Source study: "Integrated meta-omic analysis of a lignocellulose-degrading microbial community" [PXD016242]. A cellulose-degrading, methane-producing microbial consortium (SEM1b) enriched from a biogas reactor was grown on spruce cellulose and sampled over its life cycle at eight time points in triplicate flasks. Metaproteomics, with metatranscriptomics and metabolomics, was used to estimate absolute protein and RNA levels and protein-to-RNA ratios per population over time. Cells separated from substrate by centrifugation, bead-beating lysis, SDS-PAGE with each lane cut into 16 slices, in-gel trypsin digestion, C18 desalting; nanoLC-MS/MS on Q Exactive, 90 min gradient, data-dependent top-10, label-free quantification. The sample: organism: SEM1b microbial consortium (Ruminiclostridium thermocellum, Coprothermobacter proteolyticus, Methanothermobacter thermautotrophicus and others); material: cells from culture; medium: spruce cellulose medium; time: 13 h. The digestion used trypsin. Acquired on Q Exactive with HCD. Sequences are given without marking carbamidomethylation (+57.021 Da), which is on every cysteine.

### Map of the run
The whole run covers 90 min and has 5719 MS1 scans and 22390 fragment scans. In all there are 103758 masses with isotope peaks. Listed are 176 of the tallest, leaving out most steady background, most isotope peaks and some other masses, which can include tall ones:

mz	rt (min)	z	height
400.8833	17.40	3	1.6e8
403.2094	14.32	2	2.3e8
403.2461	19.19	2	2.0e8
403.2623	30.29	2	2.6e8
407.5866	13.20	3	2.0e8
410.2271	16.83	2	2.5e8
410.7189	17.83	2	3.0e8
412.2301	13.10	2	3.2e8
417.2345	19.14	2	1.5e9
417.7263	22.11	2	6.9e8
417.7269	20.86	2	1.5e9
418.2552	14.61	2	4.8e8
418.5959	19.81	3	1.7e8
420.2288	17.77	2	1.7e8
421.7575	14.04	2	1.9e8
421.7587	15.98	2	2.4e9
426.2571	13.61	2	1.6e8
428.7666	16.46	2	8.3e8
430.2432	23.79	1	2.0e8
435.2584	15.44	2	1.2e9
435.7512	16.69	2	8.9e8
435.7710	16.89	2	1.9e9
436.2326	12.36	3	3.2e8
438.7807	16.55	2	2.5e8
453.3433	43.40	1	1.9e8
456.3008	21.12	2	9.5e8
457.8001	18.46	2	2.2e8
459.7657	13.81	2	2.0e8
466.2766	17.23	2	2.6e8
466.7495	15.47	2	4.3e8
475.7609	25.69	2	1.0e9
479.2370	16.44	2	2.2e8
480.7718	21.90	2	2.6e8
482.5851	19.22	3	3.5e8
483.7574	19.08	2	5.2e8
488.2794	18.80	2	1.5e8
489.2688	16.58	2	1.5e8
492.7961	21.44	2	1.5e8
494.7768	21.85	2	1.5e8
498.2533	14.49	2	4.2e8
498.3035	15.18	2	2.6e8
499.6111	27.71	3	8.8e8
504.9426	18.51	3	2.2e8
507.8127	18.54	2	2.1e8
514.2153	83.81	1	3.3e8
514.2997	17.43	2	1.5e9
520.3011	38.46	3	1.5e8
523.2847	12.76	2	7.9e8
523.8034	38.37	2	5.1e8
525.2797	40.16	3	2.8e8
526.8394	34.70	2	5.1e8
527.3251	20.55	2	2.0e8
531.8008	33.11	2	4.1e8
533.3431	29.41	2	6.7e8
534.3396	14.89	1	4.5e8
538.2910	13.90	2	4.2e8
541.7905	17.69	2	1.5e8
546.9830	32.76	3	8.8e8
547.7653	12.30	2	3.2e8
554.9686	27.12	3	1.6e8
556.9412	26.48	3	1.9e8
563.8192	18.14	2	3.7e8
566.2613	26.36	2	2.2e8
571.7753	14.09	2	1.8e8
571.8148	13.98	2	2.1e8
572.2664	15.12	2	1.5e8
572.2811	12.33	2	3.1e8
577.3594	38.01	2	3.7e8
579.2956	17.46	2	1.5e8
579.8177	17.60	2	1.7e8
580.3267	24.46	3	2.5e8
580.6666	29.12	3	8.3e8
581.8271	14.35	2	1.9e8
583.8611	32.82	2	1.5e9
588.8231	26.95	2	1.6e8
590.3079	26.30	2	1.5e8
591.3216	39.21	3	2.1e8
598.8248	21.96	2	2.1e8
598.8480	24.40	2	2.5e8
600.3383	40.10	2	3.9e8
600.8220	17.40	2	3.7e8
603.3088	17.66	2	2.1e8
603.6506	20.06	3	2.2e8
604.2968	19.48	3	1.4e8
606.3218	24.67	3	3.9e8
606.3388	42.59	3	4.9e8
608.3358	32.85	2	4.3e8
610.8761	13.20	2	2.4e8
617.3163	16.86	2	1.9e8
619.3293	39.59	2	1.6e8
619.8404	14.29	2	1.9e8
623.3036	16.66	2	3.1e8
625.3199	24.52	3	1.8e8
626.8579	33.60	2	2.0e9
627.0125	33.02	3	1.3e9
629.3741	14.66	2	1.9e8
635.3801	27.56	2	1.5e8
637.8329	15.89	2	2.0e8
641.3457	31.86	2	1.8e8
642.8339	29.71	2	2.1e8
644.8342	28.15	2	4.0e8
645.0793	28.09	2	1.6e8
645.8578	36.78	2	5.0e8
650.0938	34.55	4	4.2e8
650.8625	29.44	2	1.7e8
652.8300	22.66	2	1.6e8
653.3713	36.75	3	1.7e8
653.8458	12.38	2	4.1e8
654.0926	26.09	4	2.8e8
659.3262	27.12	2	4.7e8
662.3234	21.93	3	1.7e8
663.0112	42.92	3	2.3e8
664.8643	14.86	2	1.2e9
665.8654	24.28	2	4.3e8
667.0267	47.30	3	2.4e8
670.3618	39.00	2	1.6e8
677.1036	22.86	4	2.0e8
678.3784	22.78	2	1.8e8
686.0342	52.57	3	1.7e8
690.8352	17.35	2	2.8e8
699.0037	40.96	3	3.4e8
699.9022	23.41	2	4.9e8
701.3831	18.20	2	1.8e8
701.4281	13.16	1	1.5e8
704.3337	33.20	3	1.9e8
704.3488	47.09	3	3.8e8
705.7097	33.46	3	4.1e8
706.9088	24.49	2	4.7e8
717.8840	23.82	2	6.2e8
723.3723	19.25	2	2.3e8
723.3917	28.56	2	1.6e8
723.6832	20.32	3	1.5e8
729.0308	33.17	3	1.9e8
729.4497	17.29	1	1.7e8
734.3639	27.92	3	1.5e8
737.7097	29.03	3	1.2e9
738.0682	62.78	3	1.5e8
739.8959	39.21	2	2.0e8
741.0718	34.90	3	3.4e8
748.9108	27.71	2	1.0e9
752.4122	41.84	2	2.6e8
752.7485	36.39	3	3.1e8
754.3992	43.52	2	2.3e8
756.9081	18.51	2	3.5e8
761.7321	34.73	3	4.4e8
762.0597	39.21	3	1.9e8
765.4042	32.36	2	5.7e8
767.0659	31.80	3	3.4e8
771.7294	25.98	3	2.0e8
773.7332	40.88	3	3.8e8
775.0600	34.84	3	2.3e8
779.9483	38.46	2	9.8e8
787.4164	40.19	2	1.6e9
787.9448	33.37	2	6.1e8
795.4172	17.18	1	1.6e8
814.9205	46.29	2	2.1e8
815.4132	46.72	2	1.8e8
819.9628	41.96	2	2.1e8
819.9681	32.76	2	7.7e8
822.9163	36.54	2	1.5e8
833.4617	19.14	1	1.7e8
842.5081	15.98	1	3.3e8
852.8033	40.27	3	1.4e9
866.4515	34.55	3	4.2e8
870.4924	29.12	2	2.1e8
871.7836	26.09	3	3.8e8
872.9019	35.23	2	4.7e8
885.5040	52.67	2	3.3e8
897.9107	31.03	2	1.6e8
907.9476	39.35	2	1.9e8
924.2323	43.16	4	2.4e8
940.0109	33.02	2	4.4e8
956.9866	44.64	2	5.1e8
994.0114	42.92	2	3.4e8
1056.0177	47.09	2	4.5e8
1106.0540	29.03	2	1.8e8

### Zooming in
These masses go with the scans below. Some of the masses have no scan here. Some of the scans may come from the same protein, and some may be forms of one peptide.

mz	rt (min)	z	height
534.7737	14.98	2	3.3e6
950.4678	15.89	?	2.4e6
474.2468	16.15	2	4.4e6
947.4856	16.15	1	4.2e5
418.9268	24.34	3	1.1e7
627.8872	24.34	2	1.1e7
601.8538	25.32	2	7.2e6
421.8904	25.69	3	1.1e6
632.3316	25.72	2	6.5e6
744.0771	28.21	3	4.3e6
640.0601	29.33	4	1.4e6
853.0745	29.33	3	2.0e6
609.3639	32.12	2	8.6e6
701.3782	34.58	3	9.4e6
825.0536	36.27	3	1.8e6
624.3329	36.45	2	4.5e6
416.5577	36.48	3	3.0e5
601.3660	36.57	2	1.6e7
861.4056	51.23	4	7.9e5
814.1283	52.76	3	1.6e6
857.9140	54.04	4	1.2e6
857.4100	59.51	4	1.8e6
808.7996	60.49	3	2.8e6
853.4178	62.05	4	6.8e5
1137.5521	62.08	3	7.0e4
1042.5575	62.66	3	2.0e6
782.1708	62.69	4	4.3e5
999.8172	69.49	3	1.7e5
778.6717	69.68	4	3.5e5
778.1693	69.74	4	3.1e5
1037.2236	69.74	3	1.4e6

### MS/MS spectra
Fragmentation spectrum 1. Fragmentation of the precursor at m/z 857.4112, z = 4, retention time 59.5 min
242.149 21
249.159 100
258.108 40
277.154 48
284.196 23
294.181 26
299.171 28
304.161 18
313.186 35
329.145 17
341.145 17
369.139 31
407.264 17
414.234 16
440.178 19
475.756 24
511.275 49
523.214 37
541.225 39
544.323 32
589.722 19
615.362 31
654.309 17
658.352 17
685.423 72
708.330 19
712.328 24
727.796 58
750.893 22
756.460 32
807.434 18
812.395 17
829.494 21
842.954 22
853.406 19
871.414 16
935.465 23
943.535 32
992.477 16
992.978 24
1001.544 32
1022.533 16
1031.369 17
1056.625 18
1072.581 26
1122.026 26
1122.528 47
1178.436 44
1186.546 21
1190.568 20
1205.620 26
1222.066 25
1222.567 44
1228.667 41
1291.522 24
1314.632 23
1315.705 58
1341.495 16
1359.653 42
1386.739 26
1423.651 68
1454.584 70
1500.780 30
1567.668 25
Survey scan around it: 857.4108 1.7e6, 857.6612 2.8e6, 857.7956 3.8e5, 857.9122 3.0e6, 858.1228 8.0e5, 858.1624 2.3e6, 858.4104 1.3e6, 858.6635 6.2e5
Hits: {"EGAEATIQALAEGAMDFVAKPENIFDM[Oxidation]KEER": 0.90}
Labelled peaks: [(304.161, "y2"), (708.330, "y5"), (1423.651, "y11"), (712.328, "y11^2+"), (992.477, "y16^2+"), (1122.026, "y19^2+"), (1186.546, "y20^2+"), (1222.066, "y21^2+"), (258.108, "b3"), (871.414, "b9"), (1359.653, "y11-CH4SO"), (369.139, "b4-H2O"), (440.178, "b5-H2O"), (541.225, "b6-H2O"), (654.309, "b7-H2O"), (853.406, "b9-H2O"), (313.186, "int. IQA"), (329.145, "int. GAEA"), (341.145, "int. PEN"), (414.234, "int. ATIQ"), (992.978, "y16^2+ M+1"), (1122.528, "y19^2+ M+1"), (1222.567, "y21^2+ M+1")]

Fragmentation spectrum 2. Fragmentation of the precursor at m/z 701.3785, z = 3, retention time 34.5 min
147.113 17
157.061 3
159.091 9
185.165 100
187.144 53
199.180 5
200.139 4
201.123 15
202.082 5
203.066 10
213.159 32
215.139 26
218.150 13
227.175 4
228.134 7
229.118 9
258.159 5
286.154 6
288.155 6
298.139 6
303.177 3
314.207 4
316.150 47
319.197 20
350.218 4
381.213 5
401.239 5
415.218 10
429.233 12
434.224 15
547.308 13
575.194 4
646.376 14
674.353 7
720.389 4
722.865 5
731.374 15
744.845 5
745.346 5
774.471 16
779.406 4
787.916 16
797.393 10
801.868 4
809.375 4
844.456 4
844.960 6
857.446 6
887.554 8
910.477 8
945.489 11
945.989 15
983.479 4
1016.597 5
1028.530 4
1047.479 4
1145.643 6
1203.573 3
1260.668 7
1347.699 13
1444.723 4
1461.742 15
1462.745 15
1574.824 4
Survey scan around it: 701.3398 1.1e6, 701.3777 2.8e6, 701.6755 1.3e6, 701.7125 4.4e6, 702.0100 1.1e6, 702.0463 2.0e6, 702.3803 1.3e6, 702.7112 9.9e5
Hits: {"VISDILNSDEEIKVIDTAK": 0.99}
Labelled peaks: [(147.113, "y1"), (218.150, "y2"), (319.197, "y3"), (434.224, "y4"), (547.308, "y5"), (646.376, "y6"), (774.471, "y7"), (887.554, "y8"), (1016.597, "y9"), (1145.643, "y10"), (1260.668, "y11"), (1347.699, "y12"), (674.353, "y12^2+"), (1461.742, "y13"), (731.374, "y13^2+"), (1574.824, "y14"), (787.916, "y14^2+"), (844.456, "y15^2+"), (945.489, "y17^2+"), (213.159, "b2"), (415.218, "b4"), (200.139, "y2-H2O"), (201.123, "y2-NH3"), (1444.723, "y13-NH3"), (722.865, "y13-NH3^2+"), (779.406, "y14-NH3^2+"), (185.165, "a2"), (199.180, "int. IL-CO"), (202.082, "int. NS"), (203.066, "int. SD"), (227.175, "int. IL"), (228.134, "int. LN"), (229.118, "int. DI"), (298.139, "int. ISD-H2O"), (316.150, "int. ISD"), (429.233, "int. ISDI"), (844.960, "y15^2+ M+1"), (945.989, "y17^2+ M+1"), (1462.745, "y13 M+1")]

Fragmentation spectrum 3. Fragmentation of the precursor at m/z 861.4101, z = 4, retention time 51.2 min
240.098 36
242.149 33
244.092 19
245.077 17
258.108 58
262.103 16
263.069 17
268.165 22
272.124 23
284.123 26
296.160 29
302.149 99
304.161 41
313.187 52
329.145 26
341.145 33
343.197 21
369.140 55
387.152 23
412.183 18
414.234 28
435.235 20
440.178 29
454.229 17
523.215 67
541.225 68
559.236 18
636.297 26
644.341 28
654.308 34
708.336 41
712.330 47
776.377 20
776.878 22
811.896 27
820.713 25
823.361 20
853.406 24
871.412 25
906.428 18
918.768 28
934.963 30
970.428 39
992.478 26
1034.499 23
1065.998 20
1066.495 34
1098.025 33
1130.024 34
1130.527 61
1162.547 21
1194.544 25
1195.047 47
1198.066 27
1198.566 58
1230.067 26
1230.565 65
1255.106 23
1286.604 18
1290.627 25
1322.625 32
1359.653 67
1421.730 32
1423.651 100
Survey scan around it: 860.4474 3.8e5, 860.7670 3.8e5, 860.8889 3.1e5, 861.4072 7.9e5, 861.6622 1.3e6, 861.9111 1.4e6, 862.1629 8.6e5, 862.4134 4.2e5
Compared with scan 1, the neutral mass is about 16.00 Da heavier. Shared peaks include that scan's b3, b9, y2, y5, y11, y11^2+ and y16^2+. Shifted by that mass, divided by the ion's charge: scan 1's y19^2+ to 1130.024, y20^2+ to 1194.544, y21^2+ to 1230.067.
Hits: {"EGAEATIQALAEGAM[Oxidation]DFVAKPENIFDM[Oxidation]KEER": 0.99}
Labelled peaks: [(304.161, "y2"), (708.336, "y5"), (823.361, "y6"), (412.183, "y6^2+"), (970.428, "y7"), (1423.651, "y11"), (712.330, "y11^2+"), (776.377, "y12^2+"), (811.896, "y13^2+"), (934.963, "y15^2+"), (992.478, "y16^2+"), (1065.998, "y17^2+"), (1130.024, "y19^2+"), (1194.544, "y20^2+"), (1230.067, "y21^2+"), (1286.604, "y22^2+"), (258.108, "b3"), (387.152, "b4"), (559.236, "b6"), (871.412, "b9"), (644.341, "y5-CH4SO"), (906.428, "y7-CH4SO"), (1066.495, "y8-NH3"), (1359.653, "y11-CH4SO"), (1098.025, "y19-CH4SO^2+"), (1162.547, "y20-CH4SO^2+"), (1198.066, "y21-CH4SO^2+"), (240.098, "b3-H2O"), (369.140, "b4-H2O"), (440.178, "b5-H2O"), (541.225, "b6-H2O"), (654.308, "b7-H2O"), (853.406, "b9-H2O"), (242.149, "int. IQ"), (244.092, "int. EN"), (263.069, "int. M[Oxidation]D"), (272.124, "int. AEA"), (313.187, "int. IQA"), (329.145, "int. GAEA"), (341.145, "int. PEN"), (343.197, "int. TIQ"), (414.234, "int. ATIQ"), (454.229, "int. PENI"), (776.878, "y12^2+ M+1"), (1130.527, "y19^2+ M+1"), (1195.047, "y20^2+ M+1"), (1198.566, "y21-CH4SO^2+ M+1"), (1230.565, "y21^2+ M+1")]

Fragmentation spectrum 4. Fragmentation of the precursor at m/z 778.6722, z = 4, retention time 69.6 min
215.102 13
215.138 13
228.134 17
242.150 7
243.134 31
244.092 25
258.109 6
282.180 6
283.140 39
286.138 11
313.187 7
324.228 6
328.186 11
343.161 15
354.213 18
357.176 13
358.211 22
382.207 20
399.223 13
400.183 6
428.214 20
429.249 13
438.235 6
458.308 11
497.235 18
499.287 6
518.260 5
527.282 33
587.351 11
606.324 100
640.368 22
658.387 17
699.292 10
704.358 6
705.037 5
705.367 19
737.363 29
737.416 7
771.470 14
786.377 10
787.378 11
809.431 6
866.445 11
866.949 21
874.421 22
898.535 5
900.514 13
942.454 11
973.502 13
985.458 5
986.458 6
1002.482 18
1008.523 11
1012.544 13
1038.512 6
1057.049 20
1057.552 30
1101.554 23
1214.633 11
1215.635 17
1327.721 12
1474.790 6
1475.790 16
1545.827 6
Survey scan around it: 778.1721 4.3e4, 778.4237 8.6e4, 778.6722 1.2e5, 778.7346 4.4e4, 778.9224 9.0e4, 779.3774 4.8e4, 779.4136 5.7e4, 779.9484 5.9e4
Hits: {"ALQDVLPLFPANVDAAFLIVQHMPGGFTK as its M+2 isotope": 0.99}
Labelled peaks: [(606.324, "y6"), (737.363, "y7"), (874.421, "y8"), (1002.482, "y9"), (1101.554, "y10"), (1214.633, "y11"), (1327.721, "y12"), (1474.790, "y13"), (1545.827, "y14"), (866.445, "y16^2+"), (1008.523, "y19^2+"), (1057.049, "y20^2+"), (705.037, "y20^3+"), (313.187, "b3"), (428.214, "b4"), (527.282, "b5"), (640.368, "b6"), (737.416, "b7"), (985.458, "y9-NH3"), (1475.790, "b14-H2O"), (499.287, "a5"), (258.109, "int. DAA"), (283.140, "int. PAN"), (286.138, "int. VDA"), (324.228, "int. LPL"), (328.186, "int. DVL"), (343.161, "int. QDV"), (357.176, "int. LQD"), (358.211, "int. PLF"), (382.207, "int. PANV"), (400.183, "int. ANVD"), (429.249, "int. LFPA"), (497.235, "int. PANVD"), (705.367, "y20^3+ M+1"), (866.949, "y16^2+ M+1"), (986.458, "y9-NH3 M+1"), (1057.552, "y20^2+ M+1"), (1215.635, "y11 M+1")]

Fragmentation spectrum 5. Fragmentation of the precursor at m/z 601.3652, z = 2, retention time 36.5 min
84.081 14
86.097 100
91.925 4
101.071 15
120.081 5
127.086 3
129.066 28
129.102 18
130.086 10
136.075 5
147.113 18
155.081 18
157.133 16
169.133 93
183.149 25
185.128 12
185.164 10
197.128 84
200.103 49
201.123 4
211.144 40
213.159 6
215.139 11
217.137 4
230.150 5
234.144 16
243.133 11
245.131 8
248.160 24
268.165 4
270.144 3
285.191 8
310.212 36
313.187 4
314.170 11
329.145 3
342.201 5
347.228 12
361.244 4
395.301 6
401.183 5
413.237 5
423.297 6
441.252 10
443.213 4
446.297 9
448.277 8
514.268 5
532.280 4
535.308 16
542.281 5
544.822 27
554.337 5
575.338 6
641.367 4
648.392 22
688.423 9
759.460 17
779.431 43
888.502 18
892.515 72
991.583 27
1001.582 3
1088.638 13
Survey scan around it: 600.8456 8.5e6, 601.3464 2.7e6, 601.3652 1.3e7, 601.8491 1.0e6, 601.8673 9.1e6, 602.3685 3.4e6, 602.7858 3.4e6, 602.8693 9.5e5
Hits: {"IPVIMLSSITK": 0.99}
Labelled peaks: [(147.113, "y1"), (248.160, "y2"), (361.244, "y3"), (448.277, "y4"), (535.308, "y5"), (648.392, "y6"), (779.431, "y7"), (892.515, "y8"), (991.583, "y9"), (1088.638, "y10"), (544.822, "y10^2+"), (211.144, "b2"), (310.212, "b3"), (423.297, "b4"), (554.337, "b5"), (129.102, "y1-H2O"), (130.086, "y1-NH3"), (230.150, "y2-H2O"), (183.149, "a2"), (395.301, "a4"), (169.133, "int. PV-CO"), (185.164, "int. VI-CO"), (197.128, "int. PV"), (201.123, "int. LS"), (213.159, "int. VI"), (215.139, "int. IT"), (217.137, "int. IM-CO"), (245.131, "int. IM"), (441.252, "int. PVIM"), (641.367, "int. PVIMLS"), (84.081, "imm K-NH3"), (86.097, "imm L/I")]

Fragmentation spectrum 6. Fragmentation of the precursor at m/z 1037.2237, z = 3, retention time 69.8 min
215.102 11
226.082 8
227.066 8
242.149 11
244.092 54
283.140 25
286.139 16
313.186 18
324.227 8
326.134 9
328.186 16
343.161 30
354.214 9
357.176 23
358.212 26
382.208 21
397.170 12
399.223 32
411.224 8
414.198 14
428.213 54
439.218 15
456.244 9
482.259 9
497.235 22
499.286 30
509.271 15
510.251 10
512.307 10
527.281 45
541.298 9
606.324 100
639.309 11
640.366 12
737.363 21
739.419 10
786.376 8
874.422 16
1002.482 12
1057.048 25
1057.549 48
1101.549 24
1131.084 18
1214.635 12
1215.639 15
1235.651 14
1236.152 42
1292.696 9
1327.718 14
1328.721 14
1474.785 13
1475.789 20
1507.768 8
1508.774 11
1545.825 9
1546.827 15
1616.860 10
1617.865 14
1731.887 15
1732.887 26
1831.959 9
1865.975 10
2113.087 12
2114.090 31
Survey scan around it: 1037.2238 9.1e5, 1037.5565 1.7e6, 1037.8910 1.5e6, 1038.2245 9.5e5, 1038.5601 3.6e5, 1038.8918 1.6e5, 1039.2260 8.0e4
Hits: {"ALQDVLPLFPANVDAAFLIVQHMPGGFTK": 0.99}
Labelled peaks: [(509.271, "y5"), (606.324, "y6"), (737.363, "y7"), (874.422, "y8"), (1002.482, "y9"), (1101.549, "y10"), (1214.635, "y11"), (1327.718, "y12"), (1474.785, "y13"), (1545.825, "y14"), (1616.860, "y15"), (1731.887, "y16"), (2113.087, "y20"), (1057.048, "y20^2+"), (1235.651, "y23^2+"), (313.186, "b3"), (428.213, "b4"), (527.281, "b5"), (640.366, "b6"), (510.251, "b5-NH3"), (1475.789, "b14-H2O"), (1546.827, "b15-H2O"), (1617.865, "b16-H2O"), (499.286, "a5"), (215.102, "int. DV"), (242.149, "int. LQ"), (244.092, "int. QD"), (283.140, "int. PAN"), (286.139, "int. VDA"), (324.227, "int. LPL"), (328.186, "int. DVL"), (343.161, "int. QDV"), (357.176, "int. LQD"), (358.212, "int. PLF"), (382.208, "int. PANV"), (456.244, "int. LQDV"), (497.235, "int. PANVD"), (1057.549, "y20^2+ M+1"), (1215.639, "y11 M+1"), (1328.721, "y12 M+1"), (1732.887, "y16 M+1")]

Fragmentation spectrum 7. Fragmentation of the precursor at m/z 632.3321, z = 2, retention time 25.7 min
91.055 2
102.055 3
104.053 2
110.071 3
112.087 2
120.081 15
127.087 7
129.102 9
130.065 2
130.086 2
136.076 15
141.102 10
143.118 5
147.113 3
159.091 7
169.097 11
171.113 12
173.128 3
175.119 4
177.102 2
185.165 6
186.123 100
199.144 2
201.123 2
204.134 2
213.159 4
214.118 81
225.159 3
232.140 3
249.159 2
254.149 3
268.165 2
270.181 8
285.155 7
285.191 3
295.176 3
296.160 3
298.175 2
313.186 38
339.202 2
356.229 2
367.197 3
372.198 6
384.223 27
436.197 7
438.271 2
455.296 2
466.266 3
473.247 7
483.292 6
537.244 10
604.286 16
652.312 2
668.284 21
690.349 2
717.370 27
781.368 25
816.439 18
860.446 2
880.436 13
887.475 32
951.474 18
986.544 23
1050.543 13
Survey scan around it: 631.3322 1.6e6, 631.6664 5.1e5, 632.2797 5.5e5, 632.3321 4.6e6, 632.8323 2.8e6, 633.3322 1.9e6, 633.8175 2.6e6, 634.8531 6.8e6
Hits: {"NVVAVIMTGM[Oxidation]GR": 0.99}
Labelled peaks: [(175.119, "y1"), (232.140, "y2"), (436.197, "y4"), (537.244, "y5"), (668.284, "y6"), (781.368, "y7"), (880.436, "y8"), (951.474, "y9"), (1050.543, "y10"), (214.118, "b2"), (313.186, "b3"), (384.223, "b4"), (483.292, "b5"), (372.198, "y4-CH4SO"), (473.247, "y5-CH4SO"), (604.286, "y6-CH4SO"), (717.370, "y7-CH4SO"), (816.439, "y8-CH4SO"), (887.475, "y9-CH4SO"), (986.544, "y10-CH4SO"), (295.176, "b3-H2O"), (296.160, "b3-NH3"), (367.197, "b4-NH3"), (466.266, "b5-NH3"), (186.123, "a2"), (285.191, "a3"), (356.229, "a4"), (455.296, "a5"), (143.118, "int. VA-CO"), (171.113, "int. VA"), (185.165, "int. VI-CO"), (199.144, "int. VV"), (213.159, "int. VI"), (270.181, "int. VVA"), (104.053, "imm M"), (112.087, "imm R-NH3")]

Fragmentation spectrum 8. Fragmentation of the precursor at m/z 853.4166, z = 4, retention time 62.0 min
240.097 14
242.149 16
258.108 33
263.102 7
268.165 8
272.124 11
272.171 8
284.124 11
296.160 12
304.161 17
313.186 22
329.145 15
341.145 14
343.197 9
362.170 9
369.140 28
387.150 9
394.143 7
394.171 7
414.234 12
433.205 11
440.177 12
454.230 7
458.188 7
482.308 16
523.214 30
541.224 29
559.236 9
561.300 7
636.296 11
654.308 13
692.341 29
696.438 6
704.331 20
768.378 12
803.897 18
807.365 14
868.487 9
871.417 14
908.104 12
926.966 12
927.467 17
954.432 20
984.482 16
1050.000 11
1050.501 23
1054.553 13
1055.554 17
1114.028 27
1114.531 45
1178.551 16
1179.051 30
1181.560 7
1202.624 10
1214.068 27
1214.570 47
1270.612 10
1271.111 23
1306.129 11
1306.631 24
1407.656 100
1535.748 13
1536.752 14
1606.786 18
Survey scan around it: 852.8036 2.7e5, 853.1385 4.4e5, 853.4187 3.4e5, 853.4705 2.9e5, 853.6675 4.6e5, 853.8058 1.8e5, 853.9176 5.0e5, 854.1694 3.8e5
Against scan 1, the neutral mass is about 15.98 Da lighter. Shared peaks include scan 1's b3, b9 and y2. Moved by the same mass, divided by the ion's charge: that scan's y5 to 692.341, y11 to 1407.656, y11^2+ to 704.331, y19^2+ to 1114.028, y20^2+ to 1178.551.
Hits: {"EGAEATIQALAEGAMDFVAKPENIFDMKEER": 0.90}
Labelled peaks: [(304.161, "y2"), (433.205, "y3"), (561.300, "y4"), (692.341, "y5"), (807.365, "y6"), (954.432, "y7"), (1181.560, "y9"), (1407.656, "y11"), (704.331, "y11^2+"), (1535.748, "y12"), (768.378, "y12^2+"), (1606.786, "y13"), (803.897, "y13^2+"), (926.966, "y15^2+"), (1050.000, "y17^2+"), (1114.028, "y19^2+"), (1178.551, "y20^2+"), (1214.068, "y21^2+"), (1270.612, "y22^2+"), (1306.129, "y23^2+"), (258.108, "b3"), (387.150, "b4"), (458.188, "b5"), (559.236, "b6"), (871.417, "b9"), (1050.501, "y8-NH3"), (240.097, "b3-H2O"), (369.140, "b4-H2O"), (440.177, "b5-H2O"), (541.224, "b6-H2O"), (654.308, "b7-H2O"), (242.149, "int. IQ"), (263.102, "int. DF"), (272.124, "int. AEA"), (313.186, "int. IQA"), (329.145, "int. GAEA"), (341.145, "int. PEN"), (343.197, "int. TIQ"), (362.170, "int. DFV"), (394.143, "int. MDF"), (414.234, "int. ATIQ"), (454.230, "int. PENI"), (927.467, "y15^2+ M+1"), (1114.531, "y19^2+ M+1"), (1179.051, "y20^2+ M+1"), (1214.570, "y21^2+ M+1"), (1271.111, "y22^2+ M+1"), (1306.631, "y23^2+ M+1"), (1536.752, "y12 M+1")]

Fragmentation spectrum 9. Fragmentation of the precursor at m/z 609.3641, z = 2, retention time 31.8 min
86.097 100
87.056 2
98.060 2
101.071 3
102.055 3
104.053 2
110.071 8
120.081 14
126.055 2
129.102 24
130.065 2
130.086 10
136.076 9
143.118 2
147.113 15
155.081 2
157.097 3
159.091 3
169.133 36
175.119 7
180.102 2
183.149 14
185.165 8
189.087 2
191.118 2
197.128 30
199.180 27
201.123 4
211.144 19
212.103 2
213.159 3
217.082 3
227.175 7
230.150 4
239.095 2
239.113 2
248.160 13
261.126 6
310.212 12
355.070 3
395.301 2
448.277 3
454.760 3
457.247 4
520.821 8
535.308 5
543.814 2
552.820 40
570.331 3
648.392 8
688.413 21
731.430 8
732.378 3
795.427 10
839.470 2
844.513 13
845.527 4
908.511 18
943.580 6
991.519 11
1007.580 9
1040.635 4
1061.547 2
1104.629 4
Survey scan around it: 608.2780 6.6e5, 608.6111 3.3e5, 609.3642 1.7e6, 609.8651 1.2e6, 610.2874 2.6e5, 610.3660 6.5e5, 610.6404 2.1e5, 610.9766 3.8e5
Relative to scan 5, the neutral mass is about 16.00 Da heavier. Shared peaks include that scan's b2, b3, y1, y2, y4, y5 and y6. Shifted by that mass: that scan's b5 to 570.331, y7 to 795.427, y8 to 908.511, y9 to 1007.580, y10 to 1104.629.
Hits: {"IPVIM[Oxidation]LSSITK": 0.99}
Labelled peaks: [(147.113, "y1"), (248.160, "y2"), (448.277, "y4"), (535.308, "y5"), (648.392, "y6"), (795.427, "y7"), (908.511, "y8"), (454.760, "y8^2+"), (1007.580, "y9"), (1104.629, "y10"), (552.820, "y10^2+"), (211.144, "b2"), (310.212, "b3"), (570.331, "b5"), (129.102, "y1-H2O"), (130.086, "y1-NH3"), (230.150, "y2-H2O"), (731.430, "y7-CH4SO"), (844.513, "y8-CH4SO"), (943.580, "y9-CH4SO"), (1040.635, "y10-CH4SO"), (520.821, "y10-CH4SO^2+"), (543.814, "y10-H2O^2+"), (839.470, "b8-H2O"), (183.149, "a2"), (169.133, "int. PV-CO"), (185.165, "int. VI-CO"), (197.128, "int. PV"), (201.123, "int. LS"), (213.159, "int. VI"), (261.126, "int. IM[Oxidation]"), (457.247, "int. PVIM[Oxidation]"), (86.097, "imm L/I"), (104.053, "imm M")]

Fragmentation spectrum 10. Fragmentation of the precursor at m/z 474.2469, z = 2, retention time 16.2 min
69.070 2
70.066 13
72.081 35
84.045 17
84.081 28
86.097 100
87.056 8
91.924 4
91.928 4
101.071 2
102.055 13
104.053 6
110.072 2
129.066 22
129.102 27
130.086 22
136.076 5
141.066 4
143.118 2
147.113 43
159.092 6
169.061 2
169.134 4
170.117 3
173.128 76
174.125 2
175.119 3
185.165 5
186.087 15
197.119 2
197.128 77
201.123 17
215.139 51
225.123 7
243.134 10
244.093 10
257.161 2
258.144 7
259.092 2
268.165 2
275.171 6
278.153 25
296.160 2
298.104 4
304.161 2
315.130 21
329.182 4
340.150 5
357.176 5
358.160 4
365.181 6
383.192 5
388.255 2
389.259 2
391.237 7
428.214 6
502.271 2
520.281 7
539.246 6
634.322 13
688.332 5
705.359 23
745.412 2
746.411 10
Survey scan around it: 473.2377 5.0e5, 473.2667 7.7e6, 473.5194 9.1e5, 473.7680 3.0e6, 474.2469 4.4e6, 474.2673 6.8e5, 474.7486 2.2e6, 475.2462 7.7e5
Hits: {"EIANEIMK": 0.99}
Labelled peaks: [(147.113, "y1"), (278.153, "y2"), (391.237, "y3"), (520.281, "y4"), (634.322, "y5"), (705.359, "y6"), (243.134, "b2"), (428.214, "b4"), (129.102, "y1-H2O"), (130.086, "y1-NH3"), (502.271, "y4-H2O"), (688.332, "y6-NH3"), (225.123, "b2-H2O"), (296.160, "b3-H2O"), (539.246, "b5-H2O"), (102.055, "a1"), (215.139, "a2"), (186.087, "int. AN"), (244.093, "int. NE"), (315.130, "int. ANE"), (357.176, "int. NEI"), (84.045, "imm E-H2O"), (84.081, "imm K-NH3"), (86.097, "imm L/I"), (87.056, "imm N"), (104.053, "imm M")]

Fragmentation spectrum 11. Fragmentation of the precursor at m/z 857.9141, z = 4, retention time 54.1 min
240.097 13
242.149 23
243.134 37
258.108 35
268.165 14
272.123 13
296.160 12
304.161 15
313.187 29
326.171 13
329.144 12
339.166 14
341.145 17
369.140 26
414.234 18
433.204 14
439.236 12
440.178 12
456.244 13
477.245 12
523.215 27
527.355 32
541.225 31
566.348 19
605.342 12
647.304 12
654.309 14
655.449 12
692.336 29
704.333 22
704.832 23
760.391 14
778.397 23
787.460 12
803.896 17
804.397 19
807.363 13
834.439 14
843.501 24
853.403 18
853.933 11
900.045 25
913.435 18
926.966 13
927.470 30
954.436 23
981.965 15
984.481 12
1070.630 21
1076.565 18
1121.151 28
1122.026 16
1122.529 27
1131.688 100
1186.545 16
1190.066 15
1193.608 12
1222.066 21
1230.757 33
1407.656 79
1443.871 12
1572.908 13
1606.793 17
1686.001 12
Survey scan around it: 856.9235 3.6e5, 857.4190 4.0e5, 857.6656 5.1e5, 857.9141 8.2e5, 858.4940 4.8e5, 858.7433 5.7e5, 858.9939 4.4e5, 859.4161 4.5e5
Hits: {"EGAEATIQALAEGAM[Oxidation]DFVAKPENIFDMKEER as its M+2 isotope": 0.90}
Labelled peaks: [(304.161, "y2"), (433.204, "y3"), (692.336, "y5"), (807.363, "y6"), (954.436, "y7"), (1407.656, "y11"), (704.333, "y11^2+"), (1606.793, "y13"), (803.896, "y13^2+"), (926.966, "y15^2+"), (1122.026, "y19^2+"), (1186.545, "y20^2+"), (1222.066, "y21^2+"), (258.108, "b3"), (1190.066, "y21-CH4SO^2+"), (240.097, "b3-H2O"), (369.140, "b4-H2O"), (440.178, "b5-H2O"), (541.225, "b6-H2O"), (654.309, "b7-H2O"), (853.403, "b9-H2O"), (272.123, "int. AEA"), (313.187, "int. IQA"), (329.144, "int. GAEA"), (341.145, "int. PEN"), (414.234, "int. ATIQ"), (704.832, "y11^2+ M+1"), (804.397, "y13^2+ M+1"), (927.470, "y15^2+ M+1"), (1122.529, "y19^2+ M+1")]

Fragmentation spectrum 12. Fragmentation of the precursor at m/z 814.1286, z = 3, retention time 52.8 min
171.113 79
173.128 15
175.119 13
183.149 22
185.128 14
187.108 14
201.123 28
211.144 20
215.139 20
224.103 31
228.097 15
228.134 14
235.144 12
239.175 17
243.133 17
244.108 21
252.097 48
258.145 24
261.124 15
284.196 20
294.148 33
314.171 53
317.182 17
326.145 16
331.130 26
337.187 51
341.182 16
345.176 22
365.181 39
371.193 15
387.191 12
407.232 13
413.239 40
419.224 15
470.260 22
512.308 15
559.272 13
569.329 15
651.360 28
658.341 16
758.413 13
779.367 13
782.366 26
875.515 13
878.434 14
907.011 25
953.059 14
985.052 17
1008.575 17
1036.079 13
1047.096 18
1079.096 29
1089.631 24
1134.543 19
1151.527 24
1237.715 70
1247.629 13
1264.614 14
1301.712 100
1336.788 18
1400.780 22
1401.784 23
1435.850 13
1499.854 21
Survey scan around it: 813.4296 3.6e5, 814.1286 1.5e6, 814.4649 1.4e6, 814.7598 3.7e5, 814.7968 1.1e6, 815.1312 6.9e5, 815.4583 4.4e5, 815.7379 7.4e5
Hits: {"VAISTGVVDVVVPLKEIANEIM[Oxidation]K": 0.90}
Labelled peaks: [(294.148, "y2"), (407.232, "y3"), (1301.712, "y11"), (651.360, "y11^2+"), (1400.780, "y12"), (1499.854, "y13"), (907.011, "y16^2+"), (985.052, "y18^2+"), (1079.096, "y20^2+"), (171.113, "b2"), (284.196, "b3"), (953.059, "b19^2+"), (1237.715, "y11-CH4SO"), (1336.788, "y12-CH4SO"), (1435.850, "y13-CH4SO"), (1047.096, "y20-CH4SO^2+"), (1008.575, "b20-H2O^2+"), (258.145, "int. TGV"), (314.171, "int. VVD"), (345.176, "int. STGV"), (371.193, "int. GVVD"), (413.239, "int. VVDV"), (1401.784, "y12 M+1")]

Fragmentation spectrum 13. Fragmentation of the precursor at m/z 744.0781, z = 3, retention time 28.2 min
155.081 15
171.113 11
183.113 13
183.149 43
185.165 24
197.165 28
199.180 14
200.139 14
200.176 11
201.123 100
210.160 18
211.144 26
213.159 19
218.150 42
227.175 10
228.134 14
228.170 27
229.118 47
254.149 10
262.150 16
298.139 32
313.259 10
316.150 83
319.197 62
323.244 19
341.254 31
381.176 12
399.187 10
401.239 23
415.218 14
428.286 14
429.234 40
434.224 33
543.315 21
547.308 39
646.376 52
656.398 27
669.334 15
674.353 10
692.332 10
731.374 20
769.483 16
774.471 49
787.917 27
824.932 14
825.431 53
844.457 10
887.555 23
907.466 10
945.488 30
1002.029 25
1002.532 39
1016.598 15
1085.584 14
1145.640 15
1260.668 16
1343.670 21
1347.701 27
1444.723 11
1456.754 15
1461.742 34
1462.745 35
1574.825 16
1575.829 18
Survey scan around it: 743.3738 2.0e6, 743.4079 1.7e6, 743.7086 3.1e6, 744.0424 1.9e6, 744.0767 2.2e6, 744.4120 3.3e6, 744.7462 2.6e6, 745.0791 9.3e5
Against scan 2, the neutral mass is about 128.10 Da heavier. The peaks in common include that scan's y12, y12^2+, y13, y13^2+, y14, y14^2+, y15^2+ and y17^2+. Shifted by that mass: that scan's b2 to 341.254 (b3 here), b4 to 543.315 (b5 here).
Hits: {"KVISDILNSDEEIKVIDTAK": 0.99}
Labelled peaks: [(218.150, "y2"), (319.197, "y3"), (434.224, "y4"), (547.308, "y5"), (646.376, "y6"), (774.471, "y7"), (887.555, "y8"), (1016.598, "y9"), (1145.640, "y10"), (1260.668, "y11"), (1347.701, "y12"), (674.353, "y12^2+"), (1461.742, "y13"), (731.374, "y13^2+"), (1574.825, "y14"), (787.917, "y14^2+"), (844.457, "y15^2+"), (945.488, "y17^2+"), (1002.029, "y18^2+"), (228.170, "b2"), (341.254, "b3"), (428.286, "b4"), (543.315, "b5"), (656.398, "b6"), (769.483, "b7"), (1085.584, "b10"), (1343.670, "b12"), (1456.754, "b13"), (200.139, "y2-H2O"), (201.123, "y2-NH3"), (1444.723, "y13-NH3"), (210.160, "b2-H2O"), (211.144, "b2-NH3"), (323.244, "b3-H2O"), (200.176, "a2"), (313.259, "a3"), (185.165, "int. VI-CO"), (199.180, "int. IL-CO"), (213.159, "int. VI"), (227.175, "int. IL"), (228.134, "int. LN"), (229.118, "int. DI"), (298.139, "int. ISD-H2O"), (316.150, "int. ISD"), (415.218, "int. VISD"), (429.234, "int. ISDI"), (1002.532, "y18^2+ M+1"), (1462.745, "y13 M+1"), (1575.829, "y14 M+1")]

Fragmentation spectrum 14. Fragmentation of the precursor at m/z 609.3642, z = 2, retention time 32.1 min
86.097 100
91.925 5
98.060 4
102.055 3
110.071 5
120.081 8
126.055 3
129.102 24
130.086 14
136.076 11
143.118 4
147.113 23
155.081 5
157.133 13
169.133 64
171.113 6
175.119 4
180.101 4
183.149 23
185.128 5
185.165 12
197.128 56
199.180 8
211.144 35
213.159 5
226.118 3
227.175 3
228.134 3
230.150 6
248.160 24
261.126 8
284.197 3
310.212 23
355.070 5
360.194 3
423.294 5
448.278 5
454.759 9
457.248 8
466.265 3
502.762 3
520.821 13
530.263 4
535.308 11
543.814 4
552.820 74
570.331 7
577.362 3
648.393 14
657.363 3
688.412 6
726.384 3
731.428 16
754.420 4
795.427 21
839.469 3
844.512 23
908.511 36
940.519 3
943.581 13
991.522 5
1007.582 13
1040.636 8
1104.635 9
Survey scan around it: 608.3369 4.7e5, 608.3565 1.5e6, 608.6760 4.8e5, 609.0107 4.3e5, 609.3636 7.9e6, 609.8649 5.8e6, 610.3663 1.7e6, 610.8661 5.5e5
The same precursor as scan 9 and at about the same time. Recurring here: scan 9's y5, y6, y7, y8, y8^2+, y9, y10 and y10^2+.
Hits: {"IPVIM[Oxidation]LSSITK": 0.99}
Labelled peaks: [(147.113, "y1"), (248.160, "y2"), (448.278, "y4"), (535.308, "y5"), (648.393, "y6"), (795.427, "y7"), (908.511, "y8"), (454.759, "y8^2+"), (1007.582, "y9"), (1104.635, "y10"), (552.820, "y10^2+"), (211.144, "b2"), (310.212, "b3"), (423.294, "b4"), (570.331, "b5"), (129.102, "y1-H2O"), (130.086, "y1-NH3"), (230.150, "y2-H2O"), (731.428, "y7-CH4SO"), (844.512, "y8-CH4SO"), (943.581, "y9-CH4SO"), (1040.636, "y10-CH4SO"), (520.821, "y10-CH4SO^2+"), (543.814, "y10-H2O^2+"), (839.469, "b8-H2O"), (183.149, "a2"), (577.362, "precursor-CH4SO^2+"), (169.133, "int. PV-CO"), (185.165, "int. VI-CO"), (197.128, "int. PV"), (213.159, "int. VI"), (261.126, "int. IM[Oxidation]"), (360.194, "int. VIM[Oxidation]"), (457.248, "int. PVIM[Oxidation]"), (657.363, "int. PVIM[Oxidation]LS"), (86.097, "imm L/I")]

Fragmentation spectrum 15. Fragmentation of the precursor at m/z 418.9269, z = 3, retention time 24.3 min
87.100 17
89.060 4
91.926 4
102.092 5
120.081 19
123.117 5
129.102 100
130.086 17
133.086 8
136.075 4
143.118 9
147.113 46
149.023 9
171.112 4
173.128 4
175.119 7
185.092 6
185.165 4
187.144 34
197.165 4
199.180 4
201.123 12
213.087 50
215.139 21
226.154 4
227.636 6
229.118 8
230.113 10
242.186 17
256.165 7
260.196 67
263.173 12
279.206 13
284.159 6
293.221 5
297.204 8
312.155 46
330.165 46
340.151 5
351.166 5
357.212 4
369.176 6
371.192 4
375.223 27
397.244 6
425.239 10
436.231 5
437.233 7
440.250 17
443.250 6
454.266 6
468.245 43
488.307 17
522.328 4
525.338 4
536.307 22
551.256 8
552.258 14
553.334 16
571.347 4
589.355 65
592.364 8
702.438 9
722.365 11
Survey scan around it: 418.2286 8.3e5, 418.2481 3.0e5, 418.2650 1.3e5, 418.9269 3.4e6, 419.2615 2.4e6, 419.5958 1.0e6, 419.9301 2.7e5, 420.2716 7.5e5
Hits: {"LKPDVITLDLK": 0.99}
Labelled peaks: [(147.113, "y1"), (260.196, "y2"), (375.223, "y3"), (488.307, "y4"), (589.355, "y5"), (702.438, "y6"), (571.347, "y10^2+"), (242.186, "b2"), (454.266, "b4"), (227.636, "b4^2+"), (553.334, "b5"), (129.102, "y1-H2O"), (130.086, "y1-NH3"), (357.212, "y3-H2O"), (536.307, "b5-NH3"), (525.338, "a5"), (312.155, "int. PDV"), (330.165, "int. TLD"), (425.239, "int. PDVI"), (440.250, "int. KPDV"), (443.250, "int. ITLD")]

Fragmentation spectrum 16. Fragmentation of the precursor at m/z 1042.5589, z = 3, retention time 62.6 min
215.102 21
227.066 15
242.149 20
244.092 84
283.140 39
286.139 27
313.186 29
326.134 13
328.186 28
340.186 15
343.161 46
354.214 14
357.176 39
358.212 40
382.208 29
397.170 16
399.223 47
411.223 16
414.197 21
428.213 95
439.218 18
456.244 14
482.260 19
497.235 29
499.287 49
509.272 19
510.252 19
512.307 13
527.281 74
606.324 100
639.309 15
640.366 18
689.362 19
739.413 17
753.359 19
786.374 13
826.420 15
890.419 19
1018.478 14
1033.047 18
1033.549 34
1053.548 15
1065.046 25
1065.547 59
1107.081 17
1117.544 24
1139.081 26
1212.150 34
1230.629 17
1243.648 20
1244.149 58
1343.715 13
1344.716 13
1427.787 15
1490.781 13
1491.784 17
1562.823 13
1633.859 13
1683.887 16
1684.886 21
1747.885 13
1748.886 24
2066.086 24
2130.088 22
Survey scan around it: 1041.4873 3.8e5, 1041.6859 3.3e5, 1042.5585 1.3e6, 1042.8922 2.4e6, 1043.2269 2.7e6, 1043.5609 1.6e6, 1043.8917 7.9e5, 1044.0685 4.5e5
Against scan 6, this peptide measures about 16.01 Da heavier. Shared peaks include scan 6's b3, b4, b5, b6, y5 and y6. Moved by the same mass: scan 6's y7 to 753.359, y8 to 890.419, y9 to 1018.478, y10 to 1117.544, y11 to 1230.629.
Hits: {"ALQDVLPLFPANVDAAFLIVQHM[Oxidation]PGGFTK": 0.99}
Labelled peaks: [(509.272, "y5"), (606.324, "y6"), (753.359, "y7"), (890.419, "y8"), (1018.478, "y9"), (1117.544, "y10"), (1230.629, "y11"), (1343.715, "y12"), (1490.781, "y13"), (1747.885, "y16"), (1065.046, "y20^2+"), (1243.648, "y23^2+"), (313.186, "b3"), (428.213, "b4"), (527.281, "b5"), (640.366, "b6"), (689.362, "y7-CH4SO"), (826.420, "y8-CH4SO"), (1053.548, "y10-CH4SO"), (1683.887, "y16-CH4SO"), (1033.047, "y20-CH4SO^2+"), (510.252, "b5-NH3"), (499.287, "a5"), (283.140, "int. PAN"), (286.139, "int. VDA"), (328.186, "int. DVL"), (343.161, "int. QDV"), (357.176, "int. LQD"), (358.212, "int. PLF"), (382.208, "int. PANV"), (456.244, "int. LQDV"), (497.235, "int. PANVD"), (1033.549, "y20-CH4SO^2+ M+1"), (1065.547, "y20^2+ M+1"), (1344.716, "y12 M+1"), (1491.784, "y13 M+1"), (1684.886, "y16-CH4SO M+1"), (1748.886, "y16 M+1")]

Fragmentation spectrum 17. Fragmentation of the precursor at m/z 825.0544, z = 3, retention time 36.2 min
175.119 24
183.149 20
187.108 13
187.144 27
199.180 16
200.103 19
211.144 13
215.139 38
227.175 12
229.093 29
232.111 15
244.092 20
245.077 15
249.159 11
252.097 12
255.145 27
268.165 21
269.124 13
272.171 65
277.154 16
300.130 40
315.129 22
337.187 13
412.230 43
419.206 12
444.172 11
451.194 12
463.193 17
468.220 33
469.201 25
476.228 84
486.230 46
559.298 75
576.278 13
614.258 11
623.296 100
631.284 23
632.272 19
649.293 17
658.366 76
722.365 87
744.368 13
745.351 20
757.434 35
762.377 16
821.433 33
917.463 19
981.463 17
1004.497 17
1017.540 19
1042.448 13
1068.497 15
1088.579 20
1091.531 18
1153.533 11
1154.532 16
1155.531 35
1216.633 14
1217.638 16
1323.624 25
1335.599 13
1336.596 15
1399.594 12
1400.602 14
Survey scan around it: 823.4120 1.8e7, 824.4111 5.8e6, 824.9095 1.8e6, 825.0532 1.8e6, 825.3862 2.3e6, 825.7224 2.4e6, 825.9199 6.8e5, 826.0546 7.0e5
Hits: {"SVNNAYIIAQDESSCVVFGM[Oxidation]PR": 0.99}
Labelled peaks: [(175.119, "y1"), (272.171, "y2"), (419.206, "y3"), (476.228, "y4"), (623.296, "y5"), (722.365, "y6"), (821.433, "y7"), (981.463, "y8"), (1068.497, "y9"), (1155.531, "y10"), (1399.594, "y12"), (187.108, "b2"), (486.230, "b5"), (649.293, "b6"), (762.377, "b7"), (255.145, "y2-NH3"), (412.230, "y4-CH4SO"), (559.298, "y5-CH4SO"), (658.366, "y6-CH4SO"), (757.434, "y7-CH4SO"), (917.463, "y8-CH4SO"), (1004.497, "y9-CH4SO"), (1091.531, "y10-CH4SO"), (1335.599, "y12-CH4SO"), (468.220, "b5-H2O"), (469.201, "b5-NH3"), (631.284, "b6-H2O"), (632.272, "b6-NH3"), (744.368, "b7-H2O"), (745.351, "b7-NH3"), (199.180, "int. II-CO"), (200.103, "int. AQ"), (227.175, "int. II"), (229.093, "int. NN"), (244.092, "int. QD"), (245.077, "int. DE"), (249.159, "int. YI-CO"), (277.154, "int. YI"), (300.130, "int. NNA"), (315.129, "int. AQD"), (444.172, "int. AQDE"), (463.193, "int. NNAY"), (1336.596, "y12-CH4SO M+1"), (1400.602, "y12 M+1")]

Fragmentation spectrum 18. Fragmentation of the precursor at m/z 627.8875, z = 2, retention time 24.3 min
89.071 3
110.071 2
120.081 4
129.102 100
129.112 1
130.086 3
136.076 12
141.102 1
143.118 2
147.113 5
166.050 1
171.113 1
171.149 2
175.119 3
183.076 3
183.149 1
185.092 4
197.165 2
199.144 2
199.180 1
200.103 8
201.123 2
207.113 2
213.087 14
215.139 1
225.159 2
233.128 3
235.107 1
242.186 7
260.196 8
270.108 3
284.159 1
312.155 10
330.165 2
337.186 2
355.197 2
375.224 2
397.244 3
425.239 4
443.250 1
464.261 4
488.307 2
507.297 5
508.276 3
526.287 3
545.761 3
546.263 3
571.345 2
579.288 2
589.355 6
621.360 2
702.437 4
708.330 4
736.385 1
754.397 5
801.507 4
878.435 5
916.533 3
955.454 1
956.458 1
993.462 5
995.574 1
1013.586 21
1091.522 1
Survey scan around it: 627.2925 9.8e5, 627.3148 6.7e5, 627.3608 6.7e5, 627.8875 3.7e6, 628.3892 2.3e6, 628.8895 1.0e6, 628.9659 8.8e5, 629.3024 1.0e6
Same neutral mass as scan 15, at another charge and at about the same time. Recurring here: scan 15's b2, y1, y2, y3, y4, y5, y6 and y10^2+.
Hits: {"LKPDVITLDLK": 0.99}
Labelled peaks: [(147.113, "y1"), (260.196, "y2"), (375.224, "y3"), (488.307, "y4"), (589.355, "y5"), (702.437, "y6"), (801.507, "y7"), (916.533, "y8"), (1013.586, "y9"), (507.297, "y9^2+"), (571.345, "y10^2+"), (242.186, "b2"), (995.574, "b9"), (129.102, "y1-H2O"), (130.086, "y1-NH3"), (225.159, "b2-NH3"), (312.155, "int. PDV"), (330.165, "int. TLD"), (425.239, "int. PDVI"), (443.250, "int. ITLD"), (526.287, "int. PDVIT")]
Looks chimeric with: YPDGIEDAAFR [z=2] - y1 175.119, y4 464.261, y5 579.288, y6 708.330, y8 878.435, y9 993.462

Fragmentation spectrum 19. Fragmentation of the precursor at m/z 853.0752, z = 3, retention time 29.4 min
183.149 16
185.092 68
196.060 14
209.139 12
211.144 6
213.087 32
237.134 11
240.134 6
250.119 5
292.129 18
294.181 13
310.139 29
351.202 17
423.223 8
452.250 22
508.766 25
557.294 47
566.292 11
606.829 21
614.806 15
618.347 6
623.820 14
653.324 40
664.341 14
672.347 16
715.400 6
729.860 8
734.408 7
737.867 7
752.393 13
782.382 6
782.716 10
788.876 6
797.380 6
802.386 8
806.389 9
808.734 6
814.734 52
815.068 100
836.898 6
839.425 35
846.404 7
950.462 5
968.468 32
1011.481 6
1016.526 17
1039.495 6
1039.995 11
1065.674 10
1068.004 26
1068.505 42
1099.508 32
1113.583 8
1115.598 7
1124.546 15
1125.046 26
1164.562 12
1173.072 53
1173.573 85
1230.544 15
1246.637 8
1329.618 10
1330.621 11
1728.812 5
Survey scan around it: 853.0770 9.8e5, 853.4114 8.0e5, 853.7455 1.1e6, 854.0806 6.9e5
Hits: {"DPPLGGHRPSVDVMMESVSNTGFK": 0.99}
Labelled peaks: [(294.181, "y2"), (351.202, "y3"), (452.250, "y4"), (566.292, "y5"), (653.324, "y6"), (752.393, "y7"), (839.425, "y8"), (968.468, "y9"), (1099.508, "y10"), (1230.544, "y11"), (1329.618, "y12"), (1039.495, "y19^2+"), (1068.004, "y20^2+"), (1124.546, "y21^2+"), (1173.072, "y22^2+"), (782.382, "y22^3+"), (814.734, "y23^3+"), (213.087, "b2"), (310.139, "b3"), (423.223, "b4"), (1113.583, "b11"), (557.294, "b11^2+"), (614.806, "b12^2+"), (664.341, "b13^2+"), (729.860, "b14^2+"), (950.462, "y9-H2O"), (1164.562, "y22-NH3^2+"), (292.129, "b3-H2O"), (185.092, "a2"), (183.149, "int. PL-CO"), (211.144, "int. PL"), (618.347, "int. PLGGHR"), (782.716, "y22^3+ M+1"), (815.068, "y23^3+ M+1"), (1039.995, "y19^2+ M+1"), (1068.505, "y20^2+ M+1"), (1125.046, "y21^2+ M+1"), (1173.573, "y22^2+ M+1"), (1330.621, "y12 M+1")]

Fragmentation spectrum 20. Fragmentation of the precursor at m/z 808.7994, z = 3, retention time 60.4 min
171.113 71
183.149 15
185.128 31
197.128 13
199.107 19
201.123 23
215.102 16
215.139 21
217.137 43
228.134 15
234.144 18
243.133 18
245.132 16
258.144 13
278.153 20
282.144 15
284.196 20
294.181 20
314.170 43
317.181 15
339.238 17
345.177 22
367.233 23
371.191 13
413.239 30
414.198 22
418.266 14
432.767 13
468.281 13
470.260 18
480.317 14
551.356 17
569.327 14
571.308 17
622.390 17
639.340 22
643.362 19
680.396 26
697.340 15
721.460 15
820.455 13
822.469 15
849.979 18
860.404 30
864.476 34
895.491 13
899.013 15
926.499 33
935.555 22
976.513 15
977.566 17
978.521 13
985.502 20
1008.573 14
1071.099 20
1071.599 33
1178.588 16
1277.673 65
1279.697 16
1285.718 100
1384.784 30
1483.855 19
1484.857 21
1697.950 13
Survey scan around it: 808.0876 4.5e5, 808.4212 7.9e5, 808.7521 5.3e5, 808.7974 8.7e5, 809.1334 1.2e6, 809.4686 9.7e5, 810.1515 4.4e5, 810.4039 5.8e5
Against scan 12, this peptide measures about 15.99 Da lighter. Recurring here: that scan's b2 and b3. Shifted by that mass, divided by the ion's charge: scan 12's y2 to 278.153, y11 to 1285.718, y11^2+ to 643.362, y12 to 1384.784, y13 to 1483.855.
Hits: {"VAISTGVVDVVVPLKEIANEIMK": 0.90}
Labelled peaks: [(278.153, "y2"), (1285.718, "y11"), (643.362, "y11^2+"), (1384.784, "y12"), (1483.855, "y13"), (1697.950, "y15"), (899.013, "y16^2+"), (1071.099, "y20^2+"), (171.113, "b2"), (284.196, "b3"), (1008.573, "b20-H2O^2+"), (258.144, "int. TGV"), (314.170, "int. VVD"), (339.238, "int. PLK"), (345.177, "int. STGV"), (371.191, "int. GVVD"), (413.239, "int. VVDV"), (468.281, "int. PLKE"), (1071.599, "y20^2+ M+1"), (1484.857, "y13 M+1")]

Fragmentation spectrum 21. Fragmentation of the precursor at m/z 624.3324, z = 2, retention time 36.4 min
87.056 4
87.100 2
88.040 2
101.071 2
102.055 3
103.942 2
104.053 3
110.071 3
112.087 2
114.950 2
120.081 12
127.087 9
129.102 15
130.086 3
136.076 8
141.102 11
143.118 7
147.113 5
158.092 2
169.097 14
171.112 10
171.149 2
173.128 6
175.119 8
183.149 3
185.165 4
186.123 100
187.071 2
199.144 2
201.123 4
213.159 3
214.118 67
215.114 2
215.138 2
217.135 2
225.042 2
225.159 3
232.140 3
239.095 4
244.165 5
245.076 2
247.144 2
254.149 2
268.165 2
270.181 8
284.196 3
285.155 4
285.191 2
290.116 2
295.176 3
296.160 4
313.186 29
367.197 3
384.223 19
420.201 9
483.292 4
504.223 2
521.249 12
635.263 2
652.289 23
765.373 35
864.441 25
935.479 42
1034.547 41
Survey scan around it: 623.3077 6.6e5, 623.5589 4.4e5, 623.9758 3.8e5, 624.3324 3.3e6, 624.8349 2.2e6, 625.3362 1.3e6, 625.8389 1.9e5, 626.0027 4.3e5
Compared with scan 7, the neutral mass is about 16.00 Da lighter. Shared peaks include scan 7's b2, b3, b4, b5, y1 and y2. Shifted by that mass: that scan's y4 to 420.201, y5 to 521.249, y6 to 652.289, y7 to 765.373, y8 to 864.441.
Hits: {"NVVAVIMTGMGR": 0.99}
Labelled peaks: [(175.119, "y1"), (232.140, "y2"), (420.201, "y4"), (521.249, "y5"), (652.289, "y6"), (765.373, "y7"), (864.441, "y8"), (935.479, "y9"), (1034.547, "y10"), (214.118, "b2"), (313.186, "b3"), (384.223, "b4"), (483.292, "b5"), (158.092, "y1-NH3"), (215.114, "y2-NH3"), (504.223, "y5-NH3"), (635.263, "y6-NH3"), (295.176, "b3-H2O"), (296.160, "b3-NH3"), (367.197, "b4-NH3"), (87.056, "a1"), (186.123, "a2"), (285.191, "a3"), (143.118, "int. VA-CO"), (171.112, "int. VA"), (171.149, "int. VV-CO"), (185.165, "int. VI-CO"), (199.144, "int. VV"), (213.159, "int. VI"), (270.181, "int. VVA"), (284.196, "int. AVI"), (290.116, "int. MTG"), (104.053, "imm M"), (112.087, "imm R-NH3")]

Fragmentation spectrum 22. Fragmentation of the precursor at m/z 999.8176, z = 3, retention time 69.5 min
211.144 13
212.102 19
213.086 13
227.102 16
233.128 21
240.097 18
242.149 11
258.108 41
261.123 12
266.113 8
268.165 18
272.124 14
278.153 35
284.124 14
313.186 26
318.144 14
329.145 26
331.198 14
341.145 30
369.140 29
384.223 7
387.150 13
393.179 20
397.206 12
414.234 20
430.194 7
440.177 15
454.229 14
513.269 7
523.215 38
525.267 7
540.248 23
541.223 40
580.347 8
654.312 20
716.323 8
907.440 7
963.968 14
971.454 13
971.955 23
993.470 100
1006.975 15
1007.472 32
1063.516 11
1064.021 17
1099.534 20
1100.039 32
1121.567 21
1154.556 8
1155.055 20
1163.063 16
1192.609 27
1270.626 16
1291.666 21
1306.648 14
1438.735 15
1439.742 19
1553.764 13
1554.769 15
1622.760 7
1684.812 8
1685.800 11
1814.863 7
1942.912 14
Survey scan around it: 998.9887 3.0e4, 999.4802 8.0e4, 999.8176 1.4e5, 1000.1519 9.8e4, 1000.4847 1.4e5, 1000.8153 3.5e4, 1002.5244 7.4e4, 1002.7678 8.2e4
Hits: {"EGAEATIQALAEGAMDFVAKPENIFDMK as its M+1 isotope": 0.98}
Labelled peaks: [(278.153, "y2"), (393.179, "y3"), (540.248, "y4"), (993.470, "y8"), (1121.567, "y9"), (1192.609, "y10"), (1291.666, "y11"), (1438.735, "y12"), (1553.764, "y13"), (1684.812, "y14"), (971.454, "y17^2+"), (1006.975, "y18^2+"), (1063.516, "y19^2+"), (1163.063, "y21^2+"), (258.108, "b3"), (387.150, "b4"), (261.123, "y2-NH3"), (1154.556, "y21-NH3^2+"), (240.097, "b3-H2O"), (369.140, "b4-H2O"), (440.177, "b5-H2O"), (541.223, "b6-H2O"), (654.312, "b7-H2O"), (227.102, "int. PE"), (242.149, "int. IQ"), (272.124, "int. AEA"), (313.186, "int. IQA"), (329.145, "int. GAEA"), (341.145, "int. PEN"), (384.223, "int. QALA"), (414.234, "int. ATIQ"), (454.229, "int. PENI"), (716.323, "int. PENIFD"), (971.955, "y17^2+ M+1"), (1007.472, "y18^2+ M+1"), (1064.021, "y19^2+ M+1"), (1155.055, "y21-NH3^2+ M+1"), (1439.742, "y12 M+1"), (1554.769, "y13 M+1")]

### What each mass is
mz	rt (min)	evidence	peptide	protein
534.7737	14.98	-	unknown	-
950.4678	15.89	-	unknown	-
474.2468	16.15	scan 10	EIANEIMK	cheB
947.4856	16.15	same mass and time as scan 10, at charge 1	EIANEIMK	cheB
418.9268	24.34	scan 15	LKPDVITLDLK	cheB
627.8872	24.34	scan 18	LKPDVITLDLK	cheB
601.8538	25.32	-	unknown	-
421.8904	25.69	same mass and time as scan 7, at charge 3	NVVAVIMTGM[Oxidation]GR	cheB
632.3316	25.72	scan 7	NVVAVIMTGM[Oxidation]GR	cheB
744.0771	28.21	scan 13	KVISDILNSDEEIKVIDTAK	cheB
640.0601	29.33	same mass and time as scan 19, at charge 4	DPPLGGHRPSVDVMMESVSNTGFK	cheB
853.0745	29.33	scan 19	DPPLGGHRPSVDVMMESVSNTGFK	cheB
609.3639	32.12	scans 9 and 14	IPVIM[Oxidation]LSSITK	cheB
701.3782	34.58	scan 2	VISDILNSDEEIKVIDTAK	cheB
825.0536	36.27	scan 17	SVNNAYIIAQDESSCVVFGM[Oxidation]PR	cheB
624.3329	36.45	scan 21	NVVAVIMTGMGR	cheB
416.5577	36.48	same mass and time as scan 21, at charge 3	NVVAVIMTGMGR	cheB
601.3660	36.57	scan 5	IPVIMLSSITK	cheB
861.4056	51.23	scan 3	EGAEATIQALAEGAM[Oxidation]DFVAKPENIFDM[Oxidation]KEER	cheB
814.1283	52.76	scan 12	VAISTGVVDVVVPLKEIANEIM[Oxidation]K	cheB
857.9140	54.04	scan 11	EGAEATIQALAEGAM[Oxidation]DFVAKPENIFDMKEER as its M+2 isotope	cheB
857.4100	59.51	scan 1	EGAEATIQALAEGAMDFVAKPENIFDM[Oxidation]KEER	cheB
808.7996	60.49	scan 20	VAISTGVVDVVVPLKEIANEIMK	cheB
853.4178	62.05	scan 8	EGAEATIQALAEGAMDFVAKPENIFDMKEER	cheB
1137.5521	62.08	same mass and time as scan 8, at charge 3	EGAEATIQALAEGAMDFVAKPENIFDMKEER	cheB
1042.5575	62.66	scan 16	ALQDVLPLFPANVDAAFLIVQHM[Oxidation]PGGFTK	cheB
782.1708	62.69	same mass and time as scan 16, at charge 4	ALQDVLPLFPANVDAAFLIVQHM[Oxidation]PGGFTK	cheB
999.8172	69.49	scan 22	EGAEATIQALAEGAMDFVAKPENIFDMK as its M+1 isotope	cheB
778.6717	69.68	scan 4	ALQDVLPLFPANVDAAFLIVQHMPGGFTK as its M+2 isotope	cheB
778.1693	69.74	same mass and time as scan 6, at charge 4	ALQDVLPLFPANVDAAFLIVQHMPGGFTK	cheB
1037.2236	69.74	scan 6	ALQDVLPLFPANVDAAFLIVQHMPGGFTK	cheB

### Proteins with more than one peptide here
- Scans 1, 2, 3, 4, 5, 6, 7, 8, 9, 10, 11, 12, 13, 14, 15, 16, 17, 18, 19, 20, 21 and 22: 12 peptides of Protein-glutamate methylesterase/protein-glutamine glutaminase (cheB, A3DCP8, Acetivibrio thermocellus). These scans cover residues 22-41, 53-63, 82-123, 176-204, 258-293 and 304-348 of its 354 residues.